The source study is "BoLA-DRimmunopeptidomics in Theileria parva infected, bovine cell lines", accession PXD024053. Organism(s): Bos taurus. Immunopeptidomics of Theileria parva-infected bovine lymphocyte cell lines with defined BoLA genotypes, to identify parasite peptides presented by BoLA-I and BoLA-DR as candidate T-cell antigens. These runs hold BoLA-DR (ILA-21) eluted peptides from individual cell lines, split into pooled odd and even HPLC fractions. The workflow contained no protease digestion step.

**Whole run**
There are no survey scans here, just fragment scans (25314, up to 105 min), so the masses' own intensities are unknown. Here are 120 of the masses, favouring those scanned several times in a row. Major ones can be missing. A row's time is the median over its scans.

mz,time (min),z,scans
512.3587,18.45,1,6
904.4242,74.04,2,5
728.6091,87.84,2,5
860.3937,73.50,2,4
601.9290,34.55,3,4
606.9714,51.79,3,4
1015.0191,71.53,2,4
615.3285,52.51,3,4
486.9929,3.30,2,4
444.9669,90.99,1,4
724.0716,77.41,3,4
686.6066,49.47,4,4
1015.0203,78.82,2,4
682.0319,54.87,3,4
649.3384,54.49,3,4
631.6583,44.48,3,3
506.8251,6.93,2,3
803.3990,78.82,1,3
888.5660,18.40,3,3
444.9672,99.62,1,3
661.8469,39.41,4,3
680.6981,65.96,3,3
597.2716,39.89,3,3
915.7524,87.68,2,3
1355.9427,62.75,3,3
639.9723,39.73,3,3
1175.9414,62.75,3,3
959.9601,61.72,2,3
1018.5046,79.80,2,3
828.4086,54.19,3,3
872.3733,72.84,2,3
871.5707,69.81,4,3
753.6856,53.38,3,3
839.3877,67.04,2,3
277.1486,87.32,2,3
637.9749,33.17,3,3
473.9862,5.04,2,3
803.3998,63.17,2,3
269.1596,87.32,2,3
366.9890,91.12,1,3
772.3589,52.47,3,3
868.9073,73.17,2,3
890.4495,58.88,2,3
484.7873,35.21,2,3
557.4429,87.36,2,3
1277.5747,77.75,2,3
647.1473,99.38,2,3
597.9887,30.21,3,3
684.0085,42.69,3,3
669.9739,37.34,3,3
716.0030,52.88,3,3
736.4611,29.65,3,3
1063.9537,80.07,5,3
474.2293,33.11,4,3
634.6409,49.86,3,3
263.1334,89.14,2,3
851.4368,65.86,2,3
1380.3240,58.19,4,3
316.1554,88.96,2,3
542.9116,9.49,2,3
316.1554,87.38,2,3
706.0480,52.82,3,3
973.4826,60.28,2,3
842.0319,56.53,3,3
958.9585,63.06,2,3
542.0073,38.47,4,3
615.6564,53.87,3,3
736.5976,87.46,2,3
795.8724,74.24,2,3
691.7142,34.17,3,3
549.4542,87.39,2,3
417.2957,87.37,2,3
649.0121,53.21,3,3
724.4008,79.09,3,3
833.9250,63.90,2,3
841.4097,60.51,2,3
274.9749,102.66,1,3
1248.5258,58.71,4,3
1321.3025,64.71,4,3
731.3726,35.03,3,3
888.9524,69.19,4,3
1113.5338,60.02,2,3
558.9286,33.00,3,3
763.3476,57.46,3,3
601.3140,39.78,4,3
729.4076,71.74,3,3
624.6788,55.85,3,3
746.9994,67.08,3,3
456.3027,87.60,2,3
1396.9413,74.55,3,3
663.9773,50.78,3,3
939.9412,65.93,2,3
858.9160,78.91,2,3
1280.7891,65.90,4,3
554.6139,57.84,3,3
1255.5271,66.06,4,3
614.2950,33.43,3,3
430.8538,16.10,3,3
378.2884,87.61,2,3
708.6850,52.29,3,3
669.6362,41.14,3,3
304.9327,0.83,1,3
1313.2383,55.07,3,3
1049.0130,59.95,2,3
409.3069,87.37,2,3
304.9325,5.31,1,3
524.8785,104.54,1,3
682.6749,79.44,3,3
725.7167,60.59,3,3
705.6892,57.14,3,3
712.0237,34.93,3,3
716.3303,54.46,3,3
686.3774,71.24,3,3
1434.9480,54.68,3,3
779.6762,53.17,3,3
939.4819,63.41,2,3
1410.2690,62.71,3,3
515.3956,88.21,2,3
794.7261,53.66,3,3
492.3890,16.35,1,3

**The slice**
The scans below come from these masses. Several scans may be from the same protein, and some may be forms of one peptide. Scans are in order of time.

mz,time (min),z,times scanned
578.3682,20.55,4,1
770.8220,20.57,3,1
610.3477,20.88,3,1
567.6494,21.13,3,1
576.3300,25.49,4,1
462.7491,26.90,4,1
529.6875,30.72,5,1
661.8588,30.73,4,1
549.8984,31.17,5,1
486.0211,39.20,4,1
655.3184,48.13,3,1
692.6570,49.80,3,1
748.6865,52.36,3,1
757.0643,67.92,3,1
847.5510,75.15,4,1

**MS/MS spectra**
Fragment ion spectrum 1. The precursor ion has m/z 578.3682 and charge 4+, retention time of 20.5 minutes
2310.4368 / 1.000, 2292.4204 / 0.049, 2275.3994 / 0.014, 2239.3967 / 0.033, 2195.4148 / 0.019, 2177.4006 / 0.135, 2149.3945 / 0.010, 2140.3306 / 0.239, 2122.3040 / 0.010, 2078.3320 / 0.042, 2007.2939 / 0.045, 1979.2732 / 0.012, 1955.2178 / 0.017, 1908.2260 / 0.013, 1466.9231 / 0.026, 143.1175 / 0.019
ID: AVGKNKRLTKGGKKGAKKKVVD (prob. 0.90)
Assignments: 143.12 -> a(2), 1466.92 -> b(14), 1955.22 -> y(18), 1979.27 -> b(19), 2078.33 -> b(20), 2122.30 -> y(20)-H2O, 2140.33 -> y(20), 2149.39 -> a(21), 2177.40 -> b(21), 2239.40 -> y(21), 2310.44 -> prec

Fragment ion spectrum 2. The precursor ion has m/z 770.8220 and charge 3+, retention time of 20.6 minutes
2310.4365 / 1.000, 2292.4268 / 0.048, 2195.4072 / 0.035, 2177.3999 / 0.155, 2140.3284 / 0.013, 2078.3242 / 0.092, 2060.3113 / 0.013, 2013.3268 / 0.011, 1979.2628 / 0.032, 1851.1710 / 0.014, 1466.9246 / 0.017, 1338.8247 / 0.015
Same neutral mass as scan 1, in a different charge state and at about the same time. Recurring here: that scan's b(14), b(19), b(20), b(21) and y(20).
ID: AVGKNKRLTKGGKKGAKKKVVD (prob. 0.90)
Assignments: 1338.82 -> b(13), 1466.92 -> b(14), 1851.17 -> b(18), 1979.26 -> b(19), 2060.31 -> b(20)-H2O, 2078.32 -> b(20), 2140.33 -> y(20), 2177.40 -> b(21), 2310.44 -> prec

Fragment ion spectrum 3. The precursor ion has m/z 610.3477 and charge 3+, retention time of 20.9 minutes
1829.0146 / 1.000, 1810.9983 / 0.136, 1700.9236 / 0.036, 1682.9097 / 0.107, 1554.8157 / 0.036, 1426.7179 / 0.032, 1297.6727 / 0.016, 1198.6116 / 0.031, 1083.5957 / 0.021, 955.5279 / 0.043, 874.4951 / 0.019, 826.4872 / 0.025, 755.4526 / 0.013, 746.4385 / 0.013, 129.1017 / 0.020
ID: AKRAKEAAEQDVEKKK (prob. 0.99)
Assignments: 129.10 -> y(1)-H2O, 746.44 -> y(6), 755.45 -> b(7), 826.49 -> b(8), 874.50 -> y(7), 955.53 -> b(9), 1083.60 -> b(10), 1198.61 -> b(11), 1297.67 -> b(12), 1426.72 -> b(13), 1554.82 -> b(14), 1682.91 -> b(15), 1829.01 -> prec

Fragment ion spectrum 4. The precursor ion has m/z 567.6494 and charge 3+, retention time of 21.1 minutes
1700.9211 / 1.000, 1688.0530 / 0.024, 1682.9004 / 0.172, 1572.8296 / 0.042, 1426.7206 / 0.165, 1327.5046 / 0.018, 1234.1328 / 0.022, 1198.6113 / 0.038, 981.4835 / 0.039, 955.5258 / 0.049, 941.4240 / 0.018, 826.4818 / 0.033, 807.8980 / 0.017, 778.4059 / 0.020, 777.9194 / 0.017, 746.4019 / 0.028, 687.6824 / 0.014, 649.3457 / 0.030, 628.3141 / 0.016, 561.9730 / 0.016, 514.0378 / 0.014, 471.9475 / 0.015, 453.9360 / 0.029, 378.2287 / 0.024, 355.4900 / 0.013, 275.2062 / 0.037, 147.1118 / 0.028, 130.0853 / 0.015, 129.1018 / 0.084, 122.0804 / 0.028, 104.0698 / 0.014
Compared with scan 3, the neutral mass is about 128.09 Da lighter. Shared peaks include scan 3's b(8), b(9), b(11) and b(13). Shifted by that mass: that scan's y(7) to 746.40 (y(6) here).
ID: AKRAKEAAEQDVEKK (prob. 0.99)
Assignments: 129.10 -> y(1)-H2O, 130.09 -> y(1)-NH3, 147.11 -> y(1), 275.21 -> y(2), 378.23 -> b(7)²⁺, 561.97 -> prec-NH3³⁺, 649.35 -> b(12)²⁺, 746.40 -> y(6), 777.92 -> b(14)²⁺, 826.48 -> b(8), 955.53 -> b(9), 1198.61 -> b(11), 1426.72 -> b(13), 1700.92 -> prec

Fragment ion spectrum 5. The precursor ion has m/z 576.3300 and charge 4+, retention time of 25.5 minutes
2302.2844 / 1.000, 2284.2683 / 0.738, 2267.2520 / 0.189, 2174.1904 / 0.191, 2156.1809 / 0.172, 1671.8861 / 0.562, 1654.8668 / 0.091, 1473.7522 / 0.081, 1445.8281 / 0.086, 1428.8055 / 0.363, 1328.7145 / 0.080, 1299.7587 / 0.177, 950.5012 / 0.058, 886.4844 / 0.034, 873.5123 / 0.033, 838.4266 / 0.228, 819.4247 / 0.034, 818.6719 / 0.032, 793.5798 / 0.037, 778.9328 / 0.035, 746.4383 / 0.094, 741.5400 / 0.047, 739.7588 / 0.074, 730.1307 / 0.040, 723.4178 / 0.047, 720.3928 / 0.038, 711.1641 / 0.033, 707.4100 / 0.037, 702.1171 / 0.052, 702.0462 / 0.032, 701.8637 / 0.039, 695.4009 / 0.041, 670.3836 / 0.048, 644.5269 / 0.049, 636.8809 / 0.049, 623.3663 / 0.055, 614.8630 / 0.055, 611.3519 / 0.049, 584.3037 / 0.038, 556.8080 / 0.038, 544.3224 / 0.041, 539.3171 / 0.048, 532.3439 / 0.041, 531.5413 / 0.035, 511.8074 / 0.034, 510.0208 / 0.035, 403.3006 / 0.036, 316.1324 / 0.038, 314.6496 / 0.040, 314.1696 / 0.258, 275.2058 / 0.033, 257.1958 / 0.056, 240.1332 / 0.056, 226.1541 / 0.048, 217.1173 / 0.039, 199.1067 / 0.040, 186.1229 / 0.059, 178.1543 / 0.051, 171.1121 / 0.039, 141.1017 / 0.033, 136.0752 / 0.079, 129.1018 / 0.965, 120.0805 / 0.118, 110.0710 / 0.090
Against scan 3, the neutral mass is about 473.27 Da heavier. Recurring here: scan 3's y(6). Shifted by that mass: that scan's b(8) to 1299.76 (b(12) here), b(9) to 1428.81 (b(13) here), b(11) to 1671.89 (b(15) here), b(15) to 2156.18 (b(19) here).
ID: FGIRAKRAKEAAEQDVEKKK (prob. 0.90)
Assignments: 120.08 -> imm(F), 129.10 -> y(1)-H2O, 257.20 -> y(2)-H2O, 275.21 -> y(2), 403.30 -> y(3), 532.34 -> y(4), 614.86 -> b(11)²⁺, 746.44 -> y(6), 778.93 -> b(14)²⁺, 950.50 -> b(17)²⁺, 1299.76 -> b(12), 1428.81 -> b(13), 1654.87 -> b(15)-NH3, 1671.89 -> b(15), 2156.18 -> b(19), 2302.28 -> prec

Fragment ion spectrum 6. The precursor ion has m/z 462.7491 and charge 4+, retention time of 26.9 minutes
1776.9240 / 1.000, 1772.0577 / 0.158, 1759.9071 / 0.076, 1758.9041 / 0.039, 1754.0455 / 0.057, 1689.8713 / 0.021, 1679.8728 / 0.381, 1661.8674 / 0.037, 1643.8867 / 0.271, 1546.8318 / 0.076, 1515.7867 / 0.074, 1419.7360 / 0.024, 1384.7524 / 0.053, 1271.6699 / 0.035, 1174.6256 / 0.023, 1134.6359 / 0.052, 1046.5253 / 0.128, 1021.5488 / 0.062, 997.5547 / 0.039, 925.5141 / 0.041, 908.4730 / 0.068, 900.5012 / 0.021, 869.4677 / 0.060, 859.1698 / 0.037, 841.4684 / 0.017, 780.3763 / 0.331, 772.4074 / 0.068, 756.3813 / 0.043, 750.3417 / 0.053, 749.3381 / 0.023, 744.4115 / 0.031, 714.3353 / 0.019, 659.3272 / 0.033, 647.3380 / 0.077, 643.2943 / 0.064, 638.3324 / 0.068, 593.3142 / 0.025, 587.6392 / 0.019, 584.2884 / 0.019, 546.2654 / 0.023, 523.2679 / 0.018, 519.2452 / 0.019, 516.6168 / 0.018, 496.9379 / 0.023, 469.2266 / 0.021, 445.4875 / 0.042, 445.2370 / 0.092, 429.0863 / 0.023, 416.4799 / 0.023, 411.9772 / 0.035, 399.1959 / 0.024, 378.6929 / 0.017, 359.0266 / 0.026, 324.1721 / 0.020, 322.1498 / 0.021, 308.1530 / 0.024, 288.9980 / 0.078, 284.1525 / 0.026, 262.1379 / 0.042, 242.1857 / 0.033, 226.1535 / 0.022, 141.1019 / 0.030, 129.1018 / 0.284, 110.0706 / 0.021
ID: APSRNGMILKPHFHKD (prob. 0.99)
Assignments: 110.07 -> imm(H), 141.10 -> a(2), 226.15 -> KP internal, 242.19 -> LK internal, 262.14 -> y(2), 399.20 -> y(3), 519.25 -> PHFH internal, 546.27 -> y(4), 643.29 -> PSRNGM internal, 647.34 -> PHFHK internal, 714.34 -> b(7), 780.38 -> y(6), 908.47 -> y(7), 1021.55 -> y(8), 1134.64 -> y(9), 1661.87 -> y(14)-H2O, 1679.87 -> y(14), 1758.90 -> y(15)-H2O, 1759.91 -> y(15)-NH3, 1776.92 -> y(15)

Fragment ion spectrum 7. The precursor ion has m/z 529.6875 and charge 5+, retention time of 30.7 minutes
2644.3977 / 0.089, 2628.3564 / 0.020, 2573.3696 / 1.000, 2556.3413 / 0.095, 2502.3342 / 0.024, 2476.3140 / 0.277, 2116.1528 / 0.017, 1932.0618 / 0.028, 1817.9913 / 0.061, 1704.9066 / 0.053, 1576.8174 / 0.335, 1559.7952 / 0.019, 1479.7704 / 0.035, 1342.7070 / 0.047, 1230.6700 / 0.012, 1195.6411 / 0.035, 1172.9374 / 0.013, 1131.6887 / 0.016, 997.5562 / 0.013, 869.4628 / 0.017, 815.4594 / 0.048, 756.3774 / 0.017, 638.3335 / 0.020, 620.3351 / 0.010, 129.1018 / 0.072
Compared with scan 6, the neutral mass is about 796.43 Da heavier. Shifted by that mass: scan 6's y(3) to 1195.64 (y(9) here), y(4) to 1342.71 (y(10) here), y(6) to 1576.82 (y(12) here), y(7) to 1704.91 (y(13) here), y(8) to 1817.99 (y(14) here).
ID: APSRNGMILKPHFHKDWQRRVA (prob. 0.90)
Assignments: 815.46 -> y(6), 1195.64 -> y(9), 1342.71 -> y(10), 1479.77 -> y(11), 1559.80 -> y(12)-NH3, 1576.82 -> y(12), 1704.91 -> y(13), 1817.99 -> y(14), 2476.31 -> y(20), 2556.34 -> y(21)-NH3, 2573.37 -> y(21), 2644.40 -> prec

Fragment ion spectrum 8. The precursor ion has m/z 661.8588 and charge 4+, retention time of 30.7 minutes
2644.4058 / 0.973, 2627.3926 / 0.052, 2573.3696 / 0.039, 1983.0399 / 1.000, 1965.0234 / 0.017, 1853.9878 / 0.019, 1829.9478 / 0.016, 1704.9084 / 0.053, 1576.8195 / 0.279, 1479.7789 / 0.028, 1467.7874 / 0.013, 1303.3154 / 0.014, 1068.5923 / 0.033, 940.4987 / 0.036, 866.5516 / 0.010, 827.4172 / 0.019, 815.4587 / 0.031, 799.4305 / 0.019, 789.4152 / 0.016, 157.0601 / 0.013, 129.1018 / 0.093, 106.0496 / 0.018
The same neutral mass as scan 7, at another charge and at about the same time. Recurring here: that scan's y(6), y(12), y(13) and y(21).
ID: APSRNGMILKPHFHKDWQRRVA (prob. 0.90)
Assignments: 815.46 -> y(6), 827.42 -> b(8), 940.50 -> b(9), 1068.59 -> b(10), 1576.82 -> y(12), 1704.91 -> y(13), 1829.95 -> b(16), 2573.37 -> y(21), 2644.41 -> prec

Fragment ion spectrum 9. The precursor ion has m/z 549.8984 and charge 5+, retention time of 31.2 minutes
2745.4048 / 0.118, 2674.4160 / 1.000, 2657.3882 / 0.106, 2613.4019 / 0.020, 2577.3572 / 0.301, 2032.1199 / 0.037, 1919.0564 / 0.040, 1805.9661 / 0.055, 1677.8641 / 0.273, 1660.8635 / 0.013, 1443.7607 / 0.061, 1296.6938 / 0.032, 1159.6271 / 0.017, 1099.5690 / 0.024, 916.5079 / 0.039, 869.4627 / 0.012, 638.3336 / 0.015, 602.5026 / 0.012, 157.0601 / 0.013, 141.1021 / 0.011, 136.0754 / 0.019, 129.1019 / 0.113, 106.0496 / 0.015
Compared with scan 8, the neutral mass is about 101.05 Da heavier. Moved by the same mass: that scan's y(6) to 916.51 (y(7) here), y(12) to 1677.86 (y(13) here), y(13) to 1805.97 (y(14) here), y(21) to 2674.42 (y(22) here).
ID: APSRNGMILKPHFHKDWQRRVAT (prob. 0.90)
Assignments: 141.10 -> a(2), 916.51 -> y(7), 1159.63 -> y(9), 1296.69 -> y(10), 1443.76 -> y(11), 1660.86 -> y(13)-NH3, 1677.86 -> y(13), 1805.97 -> y(14), 1919.06 -> y(15), 2032.12 -> y(16), 2577.36 -> y(21), 2657.39 -> y(22)-NH3, 2674.42 -> y(22)

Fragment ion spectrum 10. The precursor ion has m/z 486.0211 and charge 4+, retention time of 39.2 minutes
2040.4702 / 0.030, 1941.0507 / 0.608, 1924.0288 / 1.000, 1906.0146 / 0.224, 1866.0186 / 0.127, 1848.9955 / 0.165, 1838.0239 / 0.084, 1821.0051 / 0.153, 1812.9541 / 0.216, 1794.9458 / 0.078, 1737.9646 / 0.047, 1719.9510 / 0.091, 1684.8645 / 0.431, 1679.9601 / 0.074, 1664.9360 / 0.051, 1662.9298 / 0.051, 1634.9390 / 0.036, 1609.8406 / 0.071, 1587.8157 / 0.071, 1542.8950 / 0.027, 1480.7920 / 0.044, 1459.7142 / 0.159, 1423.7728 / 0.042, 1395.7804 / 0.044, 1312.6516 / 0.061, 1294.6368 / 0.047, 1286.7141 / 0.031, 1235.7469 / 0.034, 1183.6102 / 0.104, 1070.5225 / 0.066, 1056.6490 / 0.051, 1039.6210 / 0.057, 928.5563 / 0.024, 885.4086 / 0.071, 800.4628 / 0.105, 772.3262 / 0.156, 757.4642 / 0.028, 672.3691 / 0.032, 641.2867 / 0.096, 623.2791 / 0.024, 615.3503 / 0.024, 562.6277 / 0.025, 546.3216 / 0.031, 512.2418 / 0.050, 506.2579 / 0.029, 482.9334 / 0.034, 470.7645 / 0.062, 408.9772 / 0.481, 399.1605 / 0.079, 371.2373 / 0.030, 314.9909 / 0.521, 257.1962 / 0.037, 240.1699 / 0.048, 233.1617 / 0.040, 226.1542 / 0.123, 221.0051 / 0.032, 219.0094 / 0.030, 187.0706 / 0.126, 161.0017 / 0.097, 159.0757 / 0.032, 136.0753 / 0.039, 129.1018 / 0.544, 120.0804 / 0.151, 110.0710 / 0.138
ID: KKPKFELGKLMELHGEG (prob. 0.99)
Assignments: 110.07 -> imm(H), 120.08 -> imm(F), 129.10 -> b(2)²⁺, 187.07 -> y(2)-H2O, 226.15 -> KP internal, 233.16 -> b(4)-NH3²⁺, 240.17 -> b(2)-NH3, 257.20 -> b(2), 399.16 -> y(4), 512.24 -> y(5), 615.35 -> PKFEL internal, 623.28 -> y(6)-H2O, 641.29 -> y(6), 672.37 -> PKFELG internal, 772.33 -> y(7), 885.41 -> y(8), 928.56 -> b(8), 1039.62 -> b(9)-NH3, 1056.65 -> b(9), 1070.52 -> y(10), 1183.61 -> y(11), 1294.64 -> y(12)-H2O, 1312.65 -> y(12), 1459.71 -> y(13), 1542.90 -> b(13), 1587.82 -> y(14), 1662.93 -> b(14)-NH3, 1679.96 -> b(14), 1684.86 -> y(15), 1719.95 -> b(15)-NH3, 1794.95 -> y(16)-H2O, 1812.95 -> y(16), 1838.02 -> a(16), 1849.00 -> b(16)-NH3, 1866.02 -> b(16), 1941.05 -> prec

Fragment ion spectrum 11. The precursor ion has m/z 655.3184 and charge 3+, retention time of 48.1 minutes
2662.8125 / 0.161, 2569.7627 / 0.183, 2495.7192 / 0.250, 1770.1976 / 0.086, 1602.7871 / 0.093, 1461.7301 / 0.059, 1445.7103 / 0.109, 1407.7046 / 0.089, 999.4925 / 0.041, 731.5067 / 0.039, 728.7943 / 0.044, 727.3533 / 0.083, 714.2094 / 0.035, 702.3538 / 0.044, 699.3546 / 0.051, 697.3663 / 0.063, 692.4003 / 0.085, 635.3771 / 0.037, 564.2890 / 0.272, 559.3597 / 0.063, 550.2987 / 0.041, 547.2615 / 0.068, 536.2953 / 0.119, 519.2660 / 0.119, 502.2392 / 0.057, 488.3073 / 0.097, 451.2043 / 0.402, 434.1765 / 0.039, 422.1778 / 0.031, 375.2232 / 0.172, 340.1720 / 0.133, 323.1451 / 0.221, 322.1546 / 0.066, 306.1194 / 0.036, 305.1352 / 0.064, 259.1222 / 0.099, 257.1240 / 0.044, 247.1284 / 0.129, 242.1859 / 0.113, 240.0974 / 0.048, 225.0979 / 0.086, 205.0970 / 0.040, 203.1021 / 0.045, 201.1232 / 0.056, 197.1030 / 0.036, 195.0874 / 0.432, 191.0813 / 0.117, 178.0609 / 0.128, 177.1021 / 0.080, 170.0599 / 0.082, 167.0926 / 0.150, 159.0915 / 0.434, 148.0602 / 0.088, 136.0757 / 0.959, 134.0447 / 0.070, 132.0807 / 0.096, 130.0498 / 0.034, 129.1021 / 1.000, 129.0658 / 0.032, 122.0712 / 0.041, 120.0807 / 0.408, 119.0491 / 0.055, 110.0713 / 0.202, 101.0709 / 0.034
ID: EHGLIFMETSAKTASNVE (prob. 0.70)
Assignments: 110.07 -> imm(H), 120.08 -> imm(F), 130.05 -> y(1)-H2O, 148.06 -> y(1), 247.13 -> y(2), 306.12 -> b(3)-H2O, 550.30 -> b(5), 697.37 -> b(6), 1445.71 -> b(13)

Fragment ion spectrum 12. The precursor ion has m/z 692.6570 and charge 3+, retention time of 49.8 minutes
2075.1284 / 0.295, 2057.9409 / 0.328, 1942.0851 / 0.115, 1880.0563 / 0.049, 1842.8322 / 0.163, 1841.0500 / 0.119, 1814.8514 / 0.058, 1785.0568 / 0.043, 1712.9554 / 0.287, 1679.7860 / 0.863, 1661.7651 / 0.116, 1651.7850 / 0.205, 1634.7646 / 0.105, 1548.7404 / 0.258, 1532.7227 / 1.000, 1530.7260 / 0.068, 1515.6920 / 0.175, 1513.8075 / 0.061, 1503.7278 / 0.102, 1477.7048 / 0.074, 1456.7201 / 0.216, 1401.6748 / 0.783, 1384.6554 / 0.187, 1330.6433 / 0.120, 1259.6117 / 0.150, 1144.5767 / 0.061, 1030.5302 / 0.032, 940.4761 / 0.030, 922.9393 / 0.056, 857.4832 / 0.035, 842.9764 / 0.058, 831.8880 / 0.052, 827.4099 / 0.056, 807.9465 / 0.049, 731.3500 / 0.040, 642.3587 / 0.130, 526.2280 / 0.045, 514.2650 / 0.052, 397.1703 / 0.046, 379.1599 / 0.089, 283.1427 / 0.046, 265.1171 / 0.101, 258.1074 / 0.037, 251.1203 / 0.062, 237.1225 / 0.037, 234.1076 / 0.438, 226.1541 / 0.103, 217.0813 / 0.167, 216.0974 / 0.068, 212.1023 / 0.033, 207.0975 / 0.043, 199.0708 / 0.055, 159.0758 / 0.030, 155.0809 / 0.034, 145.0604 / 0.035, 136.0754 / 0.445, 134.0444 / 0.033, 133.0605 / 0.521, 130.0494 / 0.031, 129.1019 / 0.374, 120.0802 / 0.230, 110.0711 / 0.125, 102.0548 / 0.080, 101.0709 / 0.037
ID: KPGPYVKEMNDAAMFYTN (prob. 0.99)
Assignments: 102.05 -> imm(E), 120.08 -> imm(F), 133.06 -> y(1), 136.08 -> imm(Y), 155.08 -> PG internal, 216.10 -> y(2)-H2O, 217.08 -> y(2)-NH3, 226.15 -> b(2), 234.11 -> y(2), 237.12 -> YT-CO internal, 258.11 -> DAA internal, 265.12 -> YT internal, 379.16 -> y(3)-H2O, 397.17 -> y(3), 514.27 -> PGPYV internal, 526.23 -> y(4)-H2O, 642.36 -> b(6), 831.89 -> b(15)-NH3²⁺, 1030.53 -> b(9), 1144.58 -> b(10), 1259.61 -> b(11), 1330.64 -> b(12), 1384.66 -> b(13)-NH3, 1401.67 -> b(13), 1515.69 -> b(14)-NH3, 1532.72 -> b(14), 1651.79 -> a(15), 1661.77 -> b(15)-H2O, 1679.79 -> b(15), 1814.85 -> a(16), 1842.83 -> b(16)

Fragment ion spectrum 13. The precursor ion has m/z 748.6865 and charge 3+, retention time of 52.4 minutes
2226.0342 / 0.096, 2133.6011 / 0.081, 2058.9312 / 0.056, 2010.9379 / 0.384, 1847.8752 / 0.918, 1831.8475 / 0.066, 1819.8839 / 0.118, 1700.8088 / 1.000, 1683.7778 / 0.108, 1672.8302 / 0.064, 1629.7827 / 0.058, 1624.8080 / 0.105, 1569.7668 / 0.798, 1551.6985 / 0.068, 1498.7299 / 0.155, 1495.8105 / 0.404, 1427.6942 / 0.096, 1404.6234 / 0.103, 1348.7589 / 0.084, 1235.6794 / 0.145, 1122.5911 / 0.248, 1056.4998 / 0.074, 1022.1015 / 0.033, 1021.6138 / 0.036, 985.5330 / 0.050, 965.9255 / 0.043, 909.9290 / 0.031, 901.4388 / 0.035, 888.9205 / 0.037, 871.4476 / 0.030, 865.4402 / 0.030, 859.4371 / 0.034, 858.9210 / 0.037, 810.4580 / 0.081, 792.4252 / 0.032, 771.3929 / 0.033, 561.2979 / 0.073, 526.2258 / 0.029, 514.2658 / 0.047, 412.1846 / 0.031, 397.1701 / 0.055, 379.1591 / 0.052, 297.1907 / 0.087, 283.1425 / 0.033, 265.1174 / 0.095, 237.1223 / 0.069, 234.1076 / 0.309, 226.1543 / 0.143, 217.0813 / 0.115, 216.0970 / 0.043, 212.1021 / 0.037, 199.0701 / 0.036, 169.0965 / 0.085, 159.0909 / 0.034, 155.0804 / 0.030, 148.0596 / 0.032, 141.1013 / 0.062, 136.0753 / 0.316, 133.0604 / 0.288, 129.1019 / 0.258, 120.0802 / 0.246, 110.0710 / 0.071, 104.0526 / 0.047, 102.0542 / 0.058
Compared with scan 12, the neutral mass is about 168.09 Da heavier. The peaks in common include that scan's y(1), y(2) and y(3). Moved by the same mass: that scan's b(11) to 1427.69 (b(13) here), b(12) to 1498.73 (b(14) here), b(13) to 1569.77 (b(15) here), b(14) to 1700.81 (b(16) here), b(15) to 1847.88 (b(17) here).
ID: APKPGPYVKEMNDAAMFYTN (prob. 0.99)
Assignments: 102.05 -> imm(E), 104.05 -> imm(M), 120.08 -> imm(F), 133.06 -> y(1), 136.08 -> imm(Y), 141.10 -> a(2), 155.08 -> PG internal, 169.10 -> b(2), 216.10 -> y(2)-H2O, 217.08 -> y(2)-NH3, 226.15 -> PK internal, 234.11 -> y(2), 237.12 -> YT-CO internal, 265.12 -> YT internal, 297.19 -> b(3), 379.16 -> y(3)-H2O, 397.17 -> y(3), 412.18 -> FYT internal, 514.27 -> PGPYV internal, 526.23 -> y(4)-H2O, 965.93 -> y(17)-NH3²⁺, 1056.50 -> b(19)²⁺, 1427.69 -> b(13), 1498.73 -> b(14), 1569.77 -> b(15), 1683.78 -> b(16)-NH3, 1700.81 -> b(16), 1819.88 -> a(17), 1847.88 -> b(17), 2010.94 -> b(18), 2058.93 -> y(18)-NH3

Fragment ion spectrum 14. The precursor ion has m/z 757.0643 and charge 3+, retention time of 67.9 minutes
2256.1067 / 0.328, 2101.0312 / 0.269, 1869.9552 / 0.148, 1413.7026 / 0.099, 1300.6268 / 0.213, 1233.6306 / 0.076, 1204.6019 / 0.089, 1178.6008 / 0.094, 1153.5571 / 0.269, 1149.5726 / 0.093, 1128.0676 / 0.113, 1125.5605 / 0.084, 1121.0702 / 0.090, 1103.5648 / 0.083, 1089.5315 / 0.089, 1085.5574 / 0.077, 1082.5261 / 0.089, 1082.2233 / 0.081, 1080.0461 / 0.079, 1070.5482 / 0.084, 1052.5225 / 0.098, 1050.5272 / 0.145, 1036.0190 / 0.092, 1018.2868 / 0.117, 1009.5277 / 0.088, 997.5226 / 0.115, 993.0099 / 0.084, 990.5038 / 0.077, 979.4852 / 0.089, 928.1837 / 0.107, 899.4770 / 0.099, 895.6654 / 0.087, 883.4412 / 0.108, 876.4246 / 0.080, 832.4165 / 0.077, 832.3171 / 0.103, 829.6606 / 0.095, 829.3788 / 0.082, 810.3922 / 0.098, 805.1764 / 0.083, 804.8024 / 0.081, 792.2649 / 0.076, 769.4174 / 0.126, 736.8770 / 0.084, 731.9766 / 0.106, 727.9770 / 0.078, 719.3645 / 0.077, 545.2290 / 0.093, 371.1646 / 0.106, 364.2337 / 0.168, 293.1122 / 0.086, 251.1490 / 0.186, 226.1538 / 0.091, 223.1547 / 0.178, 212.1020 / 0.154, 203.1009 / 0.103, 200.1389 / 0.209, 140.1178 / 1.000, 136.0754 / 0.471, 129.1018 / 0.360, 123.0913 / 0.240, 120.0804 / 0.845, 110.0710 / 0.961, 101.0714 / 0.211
ID: none found

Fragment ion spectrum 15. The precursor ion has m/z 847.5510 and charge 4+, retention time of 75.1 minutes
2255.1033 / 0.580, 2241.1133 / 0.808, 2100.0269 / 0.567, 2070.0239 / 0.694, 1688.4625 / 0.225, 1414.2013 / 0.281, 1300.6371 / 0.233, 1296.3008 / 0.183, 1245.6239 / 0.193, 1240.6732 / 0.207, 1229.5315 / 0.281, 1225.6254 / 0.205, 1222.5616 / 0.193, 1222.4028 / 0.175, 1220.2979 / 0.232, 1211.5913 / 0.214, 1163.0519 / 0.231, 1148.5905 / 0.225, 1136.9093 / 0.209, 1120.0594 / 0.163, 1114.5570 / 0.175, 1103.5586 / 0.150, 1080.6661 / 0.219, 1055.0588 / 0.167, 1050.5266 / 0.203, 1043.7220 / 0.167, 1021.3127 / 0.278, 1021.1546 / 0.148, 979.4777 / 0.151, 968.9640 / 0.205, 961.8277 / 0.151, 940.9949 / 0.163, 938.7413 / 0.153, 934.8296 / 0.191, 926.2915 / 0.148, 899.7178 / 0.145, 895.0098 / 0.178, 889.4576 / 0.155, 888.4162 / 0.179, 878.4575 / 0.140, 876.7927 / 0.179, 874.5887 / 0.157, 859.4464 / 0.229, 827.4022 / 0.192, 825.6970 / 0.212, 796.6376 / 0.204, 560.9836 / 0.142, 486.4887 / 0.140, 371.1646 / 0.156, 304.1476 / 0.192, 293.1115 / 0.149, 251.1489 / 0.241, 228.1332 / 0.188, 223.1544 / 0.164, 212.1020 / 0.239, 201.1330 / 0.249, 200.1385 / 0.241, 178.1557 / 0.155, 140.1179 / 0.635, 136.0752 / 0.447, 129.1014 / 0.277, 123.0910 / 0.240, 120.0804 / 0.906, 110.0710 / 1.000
ID: no peptide assigned

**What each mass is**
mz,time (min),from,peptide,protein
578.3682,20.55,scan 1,AVGKNKRLTKGGKKGAKKKVVD,RPS3A
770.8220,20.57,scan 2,AVGKNKRLTKGGKKGAKKKVVD,RPS3A
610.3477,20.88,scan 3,AKRAKEAAEQDVEKKK,RPL13
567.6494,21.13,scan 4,AKRAKEAAEQDVEKK,RPL13
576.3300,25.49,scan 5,FGIRAKRAKEAAEQDVEKKK,RPL13
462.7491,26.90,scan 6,APSRNGMILKPHFHKD,RPL13
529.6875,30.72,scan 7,APSRNGMILKPHFHKDWQRRVA,RPL13
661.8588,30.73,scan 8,APSRNGMILKPHFHKDWQRRVA,RPL13
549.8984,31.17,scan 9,APSRNGMILKPHFHKDWQRRVAT,RPL13
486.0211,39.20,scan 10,KKPKFELGKLMELHGEG,RPS3A
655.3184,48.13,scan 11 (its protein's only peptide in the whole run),EHGLIFMETSAKTASNVE (uncertain),"RAB2A, if the peptide is right (rests on one peptide)"
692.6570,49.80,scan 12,KPGPYVKEMNDAAMFYTN,CAP1
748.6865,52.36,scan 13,APKPGPYVKEMNDAAMFYTN,CAP1
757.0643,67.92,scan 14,no label,-
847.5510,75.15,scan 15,no label,-

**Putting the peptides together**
- Scans 1, 2 and 10: 2 peptides of Small ribosomal subunit protein eS1 (RPS3A, Q56JV9). These scans cover residues 2-23 and 219-235 of its 264 residues.
- Scans 3, 4, 5, 6, 7, 8 and 9: 6 peptides of Large ribosomal subunit protein eL13 (RPL13, Q56JZ1). These scans cover residues 2-24 and 192-211 of its 211 residues.
- Scans 12 and 13: 2 peptides of Adenylyl cyclase-associated protein 1 (CAP1, Q3SYV4). These scans cover residues 147-166 of its 472 residues.